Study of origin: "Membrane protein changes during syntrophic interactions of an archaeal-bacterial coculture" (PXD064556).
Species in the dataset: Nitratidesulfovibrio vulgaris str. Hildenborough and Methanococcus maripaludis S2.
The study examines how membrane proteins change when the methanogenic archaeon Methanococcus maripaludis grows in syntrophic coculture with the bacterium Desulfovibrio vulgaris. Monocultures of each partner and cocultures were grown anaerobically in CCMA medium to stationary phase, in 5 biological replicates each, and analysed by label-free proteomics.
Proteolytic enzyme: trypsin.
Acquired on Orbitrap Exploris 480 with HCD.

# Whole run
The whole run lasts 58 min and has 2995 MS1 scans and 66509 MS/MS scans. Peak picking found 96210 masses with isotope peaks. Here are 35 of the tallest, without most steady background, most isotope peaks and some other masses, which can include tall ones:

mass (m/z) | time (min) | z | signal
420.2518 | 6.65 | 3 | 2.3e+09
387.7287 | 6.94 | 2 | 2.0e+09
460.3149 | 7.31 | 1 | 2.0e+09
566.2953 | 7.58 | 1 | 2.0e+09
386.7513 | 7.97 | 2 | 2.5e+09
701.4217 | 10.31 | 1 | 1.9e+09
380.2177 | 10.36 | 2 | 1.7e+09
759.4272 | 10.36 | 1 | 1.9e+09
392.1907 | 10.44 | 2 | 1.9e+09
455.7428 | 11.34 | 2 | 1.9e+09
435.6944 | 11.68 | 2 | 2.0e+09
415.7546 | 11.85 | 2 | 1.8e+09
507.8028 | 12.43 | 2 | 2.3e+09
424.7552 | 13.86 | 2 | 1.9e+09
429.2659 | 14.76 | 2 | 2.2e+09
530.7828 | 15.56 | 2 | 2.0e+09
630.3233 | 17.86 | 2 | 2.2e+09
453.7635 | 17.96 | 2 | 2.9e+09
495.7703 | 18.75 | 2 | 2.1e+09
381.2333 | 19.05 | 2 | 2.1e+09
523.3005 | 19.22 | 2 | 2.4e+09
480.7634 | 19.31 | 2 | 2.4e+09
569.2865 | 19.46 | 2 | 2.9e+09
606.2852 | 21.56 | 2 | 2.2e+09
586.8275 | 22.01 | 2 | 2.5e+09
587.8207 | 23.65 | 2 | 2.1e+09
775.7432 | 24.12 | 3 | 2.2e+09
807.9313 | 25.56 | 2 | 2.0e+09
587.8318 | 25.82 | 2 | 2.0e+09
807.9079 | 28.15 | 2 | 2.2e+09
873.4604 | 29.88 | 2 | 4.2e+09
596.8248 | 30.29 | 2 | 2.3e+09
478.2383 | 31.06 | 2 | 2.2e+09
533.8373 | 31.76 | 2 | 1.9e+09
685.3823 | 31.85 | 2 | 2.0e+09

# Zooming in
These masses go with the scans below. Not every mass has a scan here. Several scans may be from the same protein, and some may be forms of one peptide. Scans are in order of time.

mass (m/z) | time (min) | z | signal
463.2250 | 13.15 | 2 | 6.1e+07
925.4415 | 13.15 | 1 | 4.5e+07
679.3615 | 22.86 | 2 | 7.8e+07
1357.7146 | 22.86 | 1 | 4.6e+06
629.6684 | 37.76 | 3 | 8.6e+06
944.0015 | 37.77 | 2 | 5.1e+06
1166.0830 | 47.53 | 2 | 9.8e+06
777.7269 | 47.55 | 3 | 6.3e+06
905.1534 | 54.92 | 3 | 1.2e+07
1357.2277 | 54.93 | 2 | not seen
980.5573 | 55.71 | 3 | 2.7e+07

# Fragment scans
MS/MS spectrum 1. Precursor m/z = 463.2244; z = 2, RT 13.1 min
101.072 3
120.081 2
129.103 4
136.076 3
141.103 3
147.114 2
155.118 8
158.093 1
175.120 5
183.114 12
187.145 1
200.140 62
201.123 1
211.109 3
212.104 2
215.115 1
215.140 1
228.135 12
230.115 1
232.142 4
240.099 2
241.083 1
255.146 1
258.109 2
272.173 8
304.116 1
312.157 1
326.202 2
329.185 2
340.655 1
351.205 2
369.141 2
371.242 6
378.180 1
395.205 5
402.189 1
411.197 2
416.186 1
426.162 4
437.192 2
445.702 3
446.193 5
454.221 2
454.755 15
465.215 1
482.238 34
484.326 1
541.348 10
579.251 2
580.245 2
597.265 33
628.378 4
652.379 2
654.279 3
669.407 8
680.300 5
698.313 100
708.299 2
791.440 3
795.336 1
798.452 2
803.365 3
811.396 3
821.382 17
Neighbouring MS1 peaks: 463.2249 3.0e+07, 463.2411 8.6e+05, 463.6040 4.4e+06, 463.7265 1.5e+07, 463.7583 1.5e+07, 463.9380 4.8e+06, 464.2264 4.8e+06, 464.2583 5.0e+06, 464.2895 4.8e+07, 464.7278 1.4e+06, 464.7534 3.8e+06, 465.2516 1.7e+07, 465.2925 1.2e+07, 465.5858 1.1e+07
Call: NLTDSYGR
Confidence: 0.99
Next best: -
Peak annotations: 136.076 -> Imm-Y; 158.093 -> y(1)-NH3; 175.120 -> y(1); 187.145 -> LT-CO internal; 200.140 -> a(2); 211.109 -> b(2)-NH3; 215.115 -> y(2)-NH3; 215.140 -> LT internal; 228.135 -> b(2); 232.142 -> y(2); 304.116 -> TDS internal; 312.157 -> b(3)-NH3; 329.185 -> b(3); 340.655 -> y(6)-H2O 2+; 378.180 -> y(3)-NH3; 395.205 -> y(3); 454.221 -> precursor-H2O 2+; 465.215 -> y(4)-NH3; 482.238 -> y(4); 579.251 -> y(5)-H2O; 580.245 -> y(5)-NH3; 597.265 -> y(5); 680.300 -> y(6)-H2O; 698.313 -> y(6); 811.396 -> y(7)
Further peaks fit a co-eluting peptide: QEQGLVPR/2 at m/z 463.76, with 258.109 -> b(2); 272.173 -> y(2); 371.242 -> y(3); 484.326 -> y(4); 541.348 -> y(5); 669.407 -> y(6); 798.452 -> y(7)

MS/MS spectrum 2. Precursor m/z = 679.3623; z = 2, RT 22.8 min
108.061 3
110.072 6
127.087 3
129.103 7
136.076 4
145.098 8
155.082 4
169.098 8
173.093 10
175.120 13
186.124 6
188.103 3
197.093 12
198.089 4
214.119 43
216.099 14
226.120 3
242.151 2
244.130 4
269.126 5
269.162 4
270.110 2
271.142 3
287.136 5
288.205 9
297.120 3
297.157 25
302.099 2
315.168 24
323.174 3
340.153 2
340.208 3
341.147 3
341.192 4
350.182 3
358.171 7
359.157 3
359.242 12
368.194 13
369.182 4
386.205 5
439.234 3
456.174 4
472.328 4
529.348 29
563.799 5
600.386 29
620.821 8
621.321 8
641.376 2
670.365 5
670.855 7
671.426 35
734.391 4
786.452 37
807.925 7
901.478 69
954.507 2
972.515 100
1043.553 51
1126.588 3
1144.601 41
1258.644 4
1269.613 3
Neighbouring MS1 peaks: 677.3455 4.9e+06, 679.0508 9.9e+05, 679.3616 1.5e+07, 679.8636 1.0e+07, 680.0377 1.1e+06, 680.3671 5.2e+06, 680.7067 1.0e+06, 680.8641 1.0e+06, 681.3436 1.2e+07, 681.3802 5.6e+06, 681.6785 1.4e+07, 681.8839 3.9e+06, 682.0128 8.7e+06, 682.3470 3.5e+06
Call: VNTAADDAAGLAIR
Confidence: 0.99
Next best: -
Peak annotations: 145.098 -> TA-CO internal; 155.082 -> TA-H2O internal; 173.093 -> TA internal; 175.120 -> y(1); 186.124 -> a(2); 188.103 -> NT-CO internal; 197.093 -> b(2)-NH3; 198.089 -> NT-H2O internal; 214.119 -> b(2); 216.099 -> NT internal; 226.120 -> TAA-H2O internal; 242.151 -> AGL internal; 244.130 -> TAA internal; 269.126 -> NTA-H2O internal; 287.136 -> NTA internal; 288.205 -> y(2); 297.157 -> b(3)-H2O; 302.099 -> ADD internal; 315.168 -> b(3); 358.171 -> NTAA internal; 359.157 -> TAAD internal; 359.242 -> y(3); 368.194 -> b(4)-H2O; 369.182 -> b(4)-NH3; 386.205 -> b(4); 439.234 -> b(5)-H2O; 472.328 -> y(4); 529.348 -> y(5); 563.799 -> y(12)-H2O 2+; 600.386 -> y(6); 620.821 -> y(13)-H2O 2+; 621.321 -> y(13)-H2O 2+ isotope; 671.426 -> y(7); 786.452 -> y(8); 901.478 -> y(9); 954.507 -> y(10)-H2O; 972.515 -> y(10); 1043.553 -> y(11); 1126.588 -> y(12)-H2O; 1144.601 -> y(12); 1258.644 -> y(13)

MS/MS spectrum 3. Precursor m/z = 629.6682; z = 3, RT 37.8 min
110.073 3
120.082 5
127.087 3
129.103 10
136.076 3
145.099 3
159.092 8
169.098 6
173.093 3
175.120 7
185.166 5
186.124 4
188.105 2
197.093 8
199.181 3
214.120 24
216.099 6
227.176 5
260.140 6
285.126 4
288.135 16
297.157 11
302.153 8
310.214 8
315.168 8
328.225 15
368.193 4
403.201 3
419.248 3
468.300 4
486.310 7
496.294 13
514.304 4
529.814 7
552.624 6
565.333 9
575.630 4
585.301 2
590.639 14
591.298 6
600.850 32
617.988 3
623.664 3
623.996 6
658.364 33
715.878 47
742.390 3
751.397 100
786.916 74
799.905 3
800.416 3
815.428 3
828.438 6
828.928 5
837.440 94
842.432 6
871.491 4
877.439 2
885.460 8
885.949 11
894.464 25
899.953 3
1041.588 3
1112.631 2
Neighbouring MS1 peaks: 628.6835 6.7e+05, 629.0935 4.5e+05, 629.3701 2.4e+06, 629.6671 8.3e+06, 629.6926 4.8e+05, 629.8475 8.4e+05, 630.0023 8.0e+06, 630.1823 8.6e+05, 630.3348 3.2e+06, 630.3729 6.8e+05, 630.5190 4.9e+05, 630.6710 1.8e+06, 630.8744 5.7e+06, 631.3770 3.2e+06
Against scan 2, the neutral mass is about 529.27 Da heavier. The peaks in common include scan 2's b(2), b(3) and y(1).
Call: VNTAADDAAGLAIRELMR
Confidence: 0.99
Next best: -
Peak annotations: 145.099 -> TA-CO internal; 173.093 -> TA internal; 175.120 -> y(1); 186.124 -> a(2); 188.105 -> NT-CO internal; 197.093 -> b(2)-NH3; 214.120 -> b(2); 216.099 -> NT internal; 297.157 -> b(3)-H2O; 315.168 -> b(3); 368.193 -> b(4)-H2O; 419.248 -> y(3); 529.814 -> y(9) 2+; 565.333 -> y(10) 2+; 600.850 -> y(11) 2+; 623.664 -> precursor-H2O 3+; 623.996 -> precursor-NH3 3+; 658.364 -> y(12) 2+; 715.878 -> y(13) 2+; 742.390 -> y(14)-H2O 2+; 751.397 -> y(14) 2+; 786.916 -> y(15) 2+; 828.438 -> y(16)-H2O 2+; 828.928 -> y(16)-NH3 2+; 837.440 -> y(16) 2+; 871.491 -> y(7)-NH3; 885.460 -> y(17)-H2O 2+; 885.949 -> y(17)-NH3 2+; 894.464 -> y(17) 2+; 1041.588 -> y(9)-NH3; 1112.631 -> y(10)-NH3

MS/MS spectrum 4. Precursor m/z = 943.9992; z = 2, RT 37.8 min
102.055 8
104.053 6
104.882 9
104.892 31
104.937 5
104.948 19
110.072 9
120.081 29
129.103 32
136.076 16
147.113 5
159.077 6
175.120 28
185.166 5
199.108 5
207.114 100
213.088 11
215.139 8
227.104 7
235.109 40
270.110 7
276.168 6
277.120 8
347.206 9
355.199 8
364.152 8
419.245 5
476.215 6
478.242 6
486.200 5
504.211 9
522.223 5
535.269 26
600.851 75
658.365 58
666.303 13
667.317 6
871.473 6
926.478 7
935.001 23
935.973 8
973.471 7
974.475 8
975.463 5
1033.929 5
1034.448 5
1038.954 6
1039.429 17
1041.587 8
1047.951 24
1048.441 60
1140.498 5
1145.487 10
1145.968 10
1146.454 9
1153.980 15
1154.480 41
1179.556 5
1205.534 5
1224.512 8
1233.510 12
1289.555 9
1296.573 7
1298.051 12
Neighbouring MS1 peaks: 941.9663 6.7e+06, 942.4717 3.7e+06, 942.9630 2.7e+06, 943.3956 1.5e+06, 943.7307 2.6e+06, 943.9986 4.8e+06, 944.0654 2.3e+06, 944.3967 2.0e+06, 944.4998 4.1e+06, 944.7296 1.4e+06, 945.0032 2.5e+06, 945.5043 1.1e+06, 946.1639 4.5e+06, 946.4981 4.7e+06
Same neutral mass as scan 3, in a different charge state and at about the same time. The peaks in common include scan 3's y(1), y(3), y(11) 2+ and y(12) 2+.
Call: VNTAADDAAGLAIRELMR
Confidence: 0.60
Next best: -
Peak annotations: 102.055 -> Imm-E; 104.053 -> Imm-M; 175.120 -> y(1); 419.245 -> y(3); 600.851 -> y(11) 2+; 658.365 -> y(12) 2+; 871.473 -> y(7)-NH3; 935.001 -> precursor-H2O 2+; 1041.587 -> y(9)-NH3

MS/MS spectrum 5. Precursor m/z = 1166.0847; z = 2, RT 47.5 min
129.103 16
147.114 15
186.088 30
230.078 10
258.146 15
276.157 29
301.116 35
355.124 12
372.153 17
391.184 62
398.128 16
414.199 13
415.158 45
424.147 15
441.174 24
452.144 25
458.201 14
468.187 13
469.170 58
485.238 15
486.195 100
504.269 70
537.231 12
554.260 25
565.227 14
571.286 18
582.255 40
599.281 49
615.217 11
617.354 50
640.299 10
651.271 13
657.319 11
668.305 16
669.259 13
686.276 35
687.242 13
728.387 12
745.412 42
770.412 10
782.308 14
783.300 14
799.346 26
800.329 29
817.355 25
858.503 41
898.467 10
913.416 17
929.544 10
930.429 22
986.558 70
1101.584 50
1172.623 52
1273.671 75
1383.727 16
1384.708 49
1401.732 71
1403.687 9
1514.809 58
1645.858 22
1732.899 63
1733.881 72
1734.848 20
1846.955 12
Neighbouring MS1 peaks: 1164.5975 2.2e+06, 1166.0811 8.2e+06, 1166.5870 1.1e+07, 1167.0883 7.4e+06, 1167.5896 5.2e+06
Call: NANDAISMIQTADGALQIIDEK
Confidence: 0.99
Next best: -
Peak annotations: 129.103 -> y(1)-H2O; 147.114 -> y(1); 186.088 -> b(2); 230.078 -> ND internal; 258.146 -> y(2)-H2O; 276.157 -> y(2); 301.116 -> AND internal; 372.153 -> ANDA internal; 391.184 -> y(3); 414.199 -> NDAI internal; 415.158 -> b(4); 458.201 -> a(5); 468.187 -> b(5)-H2O; 469.170 -> b(5)-NH3; 486.195 -> b(5); 504.269 -> y(4); 571.286 -> a(6); 582.255 -> b(6)-NH3; 599.281 -> b(6); 617.354 -> y(5); 668.305 -> b(7)-H2O; 728.387 -> y(6)-NH3; 745.412 -> y(6); 799.346 -> b(8)-H2O; 800.329 -> b(8)-NH3; 817.355 -> b(8); 858.503 -> y(7); 913.416 -> b(9)-NH3; 929.544 -> y(8); 986.558 -> y(9); 1101.584 -> y(10); 1172.623 -> y(11); 1273.671 -> y(12); 1383.727 -> y(13)-H2O; 1384.708 -> y(13)-NH3; 1401.732 -> y(13); 1514.809 -> y(14); 1645.858 -> y(15); 1732.899 -> y(16)

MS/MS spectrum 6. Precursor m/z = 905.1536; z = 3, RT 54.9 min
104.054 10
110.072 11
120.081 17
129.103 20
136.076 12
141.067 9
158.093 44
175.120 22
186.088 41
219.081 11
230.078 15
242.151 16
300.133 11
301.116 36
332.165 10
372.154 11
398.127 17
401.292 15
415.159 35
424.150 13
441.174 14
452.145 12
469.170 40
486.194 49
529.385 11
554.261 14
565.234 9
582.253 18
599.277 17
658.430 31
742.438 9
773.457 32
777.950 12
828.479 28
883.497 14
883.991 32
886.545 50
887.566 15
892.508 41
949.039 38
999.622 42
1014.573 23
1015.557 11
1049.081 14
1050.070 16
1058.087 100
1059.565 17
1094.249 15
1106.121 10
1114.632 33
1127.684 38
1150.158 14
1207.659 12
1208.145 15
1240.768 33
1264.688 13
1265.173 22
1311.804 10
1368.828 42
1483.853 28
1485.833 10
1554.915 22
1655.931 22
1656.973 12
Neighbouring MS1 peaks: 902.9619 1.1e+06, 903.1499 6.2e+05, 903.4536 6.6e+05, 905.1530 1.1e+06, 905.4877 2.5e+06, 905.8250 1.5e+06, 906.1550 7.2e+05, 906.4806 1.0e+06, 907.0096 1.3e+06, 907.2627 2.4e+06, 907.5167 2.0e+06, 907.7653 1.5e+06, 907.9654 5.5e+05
Against scan 5, the neutral mass is about 382.28 Da heavier. The peaks in common include scan 5's b(2), b(4), b(5) and b(6). Moved by the same mass: scan 5's y(1) to 529.385 (y(4) here), y(2) to 658.430 (y(5) here), y(3) to 773.457 (y(6) here), y(4) to 886.545 (y(7) here), y(5) to 999.622 (y(8) here).
Call: NANDAISMIQTADGALQIIDEKLIR
Confidence: 0.99
Next best: -
Peak annotations: 104.054 -> Imm-M; 158.093 -> a(2); 175.120 -> y(1); 186.088 -> b(2); 219.081 -> SM internal; 230.078 -> ND internal; 242.151 -> IQ internal; 300.133 -> b(3); 301.116 -> AND internal; 332.165 -> ISM internal; 372.154 -> ANDA internal; 398.127 -> b(4)-NH3; 401.292 -> y(3); 415.159 -> b(4); 469.170 -> b(5)-NH3; 486.194 -> b(5); 529.385 -> y(4); 582.253 -> b(6)-NH3; 599.277 -> b(6); 658.430 -> y(5); 742.438 -> y(13) 2+; 773.457 -> y(6); 777.950 -> y(14) 2+; 828.479 -> y(15) 2+; 883.497 -> y(16)-H2O 2+; 883.991 -> y(16)-NH3 2+; 886.545 -> y(7); 892.508 -> y(16) 2+; 949.039 -> y(17) 2+; 999.622 -> y(8); 1014.573 -> y(18) 2+; 1049.081 -> y(19)-H2O 2+; 1058.087 -> y(19) 2+; 1106.121 -> y(20)-NH3 2+; 1114.632 -> y(20) 2+; 1127.684 -> y(9); 1150.158 -> y(21) 2+; 1207.659 -> y(22) 2+; 1240.768 -> y(10); 1264.688 -> y(23) 2+; 1311.804 -> y(11); 1368.828 -> y(12); 1483.853 -> y(13); 1554.915 -> y(14); 1655.931 -> y(15)

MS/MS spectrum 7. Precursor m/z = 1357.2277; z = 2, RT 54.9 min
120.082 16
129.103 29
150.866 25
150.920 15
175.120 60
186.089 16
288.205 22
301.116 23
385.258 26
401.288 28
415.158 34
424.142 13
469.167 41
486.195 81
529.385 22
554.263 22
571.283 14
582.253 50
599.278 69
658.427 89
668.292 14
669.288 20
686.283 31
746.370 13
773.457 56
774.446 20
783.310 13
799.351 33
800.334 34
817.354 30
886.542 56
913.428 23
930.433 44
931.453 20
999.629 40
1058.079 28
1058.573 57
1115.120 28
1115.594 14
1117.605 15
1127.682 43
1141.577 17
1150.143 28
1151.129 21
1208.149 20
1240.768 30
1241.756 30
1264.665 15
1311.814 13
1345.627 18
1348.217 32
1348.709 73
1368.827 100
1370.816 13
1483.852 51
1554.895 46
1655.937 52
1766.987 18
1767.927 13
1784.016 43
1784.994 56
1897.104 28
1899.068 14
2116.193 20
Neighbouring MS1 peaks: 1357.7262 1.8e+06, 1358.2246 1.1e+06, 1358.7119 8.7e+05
Same neutral mass as scan 6, in a different charge state and at about the same time. Recurring here: scan 6's y(11), y(12), y(13), y(14), y(15), y(19) 2+, y(21) 2+ and y(23) 2+.
Call: NANDAISMIQTADGALQIIDEKLIR
Confidence: 0.99
Next best: -
Peak annotations: 175.120 -> y(1); 186.089 -> b(2); 288.205 -> y(2); 301.116 -> AND internal; 401.288 -> y(3); 415.158 -> b(4); 469.167 -> b(5)-NH3; 486.195 -> b(5); 529.385 -> y(4); 571.283 -> a(6); 582.253 -> b(6)-NH3; 599.278 -> b(6); 658.427 -> y(5); 668.292 -> b(7)-H2O; 669.288 -> b(7)-NH3; 773.457 -> y(6); 799.351 -> b(8)-H2O; 800.334 -> b(8)-NH3; 817.354 -> b(8); 886.542 -> y(7); 930.433 -> b(9); 999.629 -> y(8); 1058.079 -> y(19) 2+; 1058.573 -> y(19) 2+ isotope; 1127.682 -> y(9); 1150.143 -> y(21) 2+; 1240.768 -> y(10); 1264.665 -> y(23) 2+; 1311.814 -> y(11); 1345.627 -> b(13); 1348.217 -> precursor-H2O 2+; 1348.709 -> precursor-NH3 2+; 1368.827 -> y(12); 1483.852 -> y(13); 1554.895 -> y(14); 1655.937 -> y(15); 1766.987 -> y(16)-NH3; 1784.016 -> y(16); 1897.104 -> y(17)

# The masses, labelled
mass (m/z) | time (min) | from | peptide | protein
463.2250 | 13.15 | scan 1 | NLTDSYGR | Flagellin (Q72C43)
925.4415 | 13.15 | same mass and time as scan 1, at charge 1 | NLTDSYGR | Flagellin (Q72C43)
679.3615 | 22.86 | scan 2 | VNTAADDAAGLAIR | Flagellin (Q72C43)
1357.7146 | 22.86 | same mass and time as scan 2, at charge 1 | VNTAADDAAGLAIR | Flagellin (Q72C43)
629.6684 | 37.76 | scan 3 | VNTAADDAAGLAIRELMR | Flagellin (Q72C43)
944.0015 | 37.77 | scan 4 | VNTAADDAAGLAIRELMR (uncertain) | Flagellin (Q72C43), if the peptide is right
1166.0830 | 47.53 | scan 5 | NANDAISMIQTADGALQIIDEK | Flagellin (Q72C43)
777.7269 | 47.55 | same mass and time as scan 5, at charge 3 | NANDAISMIQTADGALQIIDEK | Flagellin (Q72C43)
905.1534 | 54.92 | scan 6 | NANDAISMIQTADGALQIIDEKLIR | Flagellin (Q72C43)
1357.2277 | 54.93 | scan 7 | NANDAISMIQTADGALQIIDEKLIR | Flagellin (Q72C43)
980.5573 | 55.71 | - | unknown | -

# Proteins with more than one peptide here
- Scans 1, 2, 3, 5, 6 and 7: 5 peptides of Flagellin (DVU_1441, Q72C43, Nitratidesulfovibrio vulgaris). These scans cover residues 17-24, 38-55 and 67-91 of its 298 residues. Scan 4 may belong here too.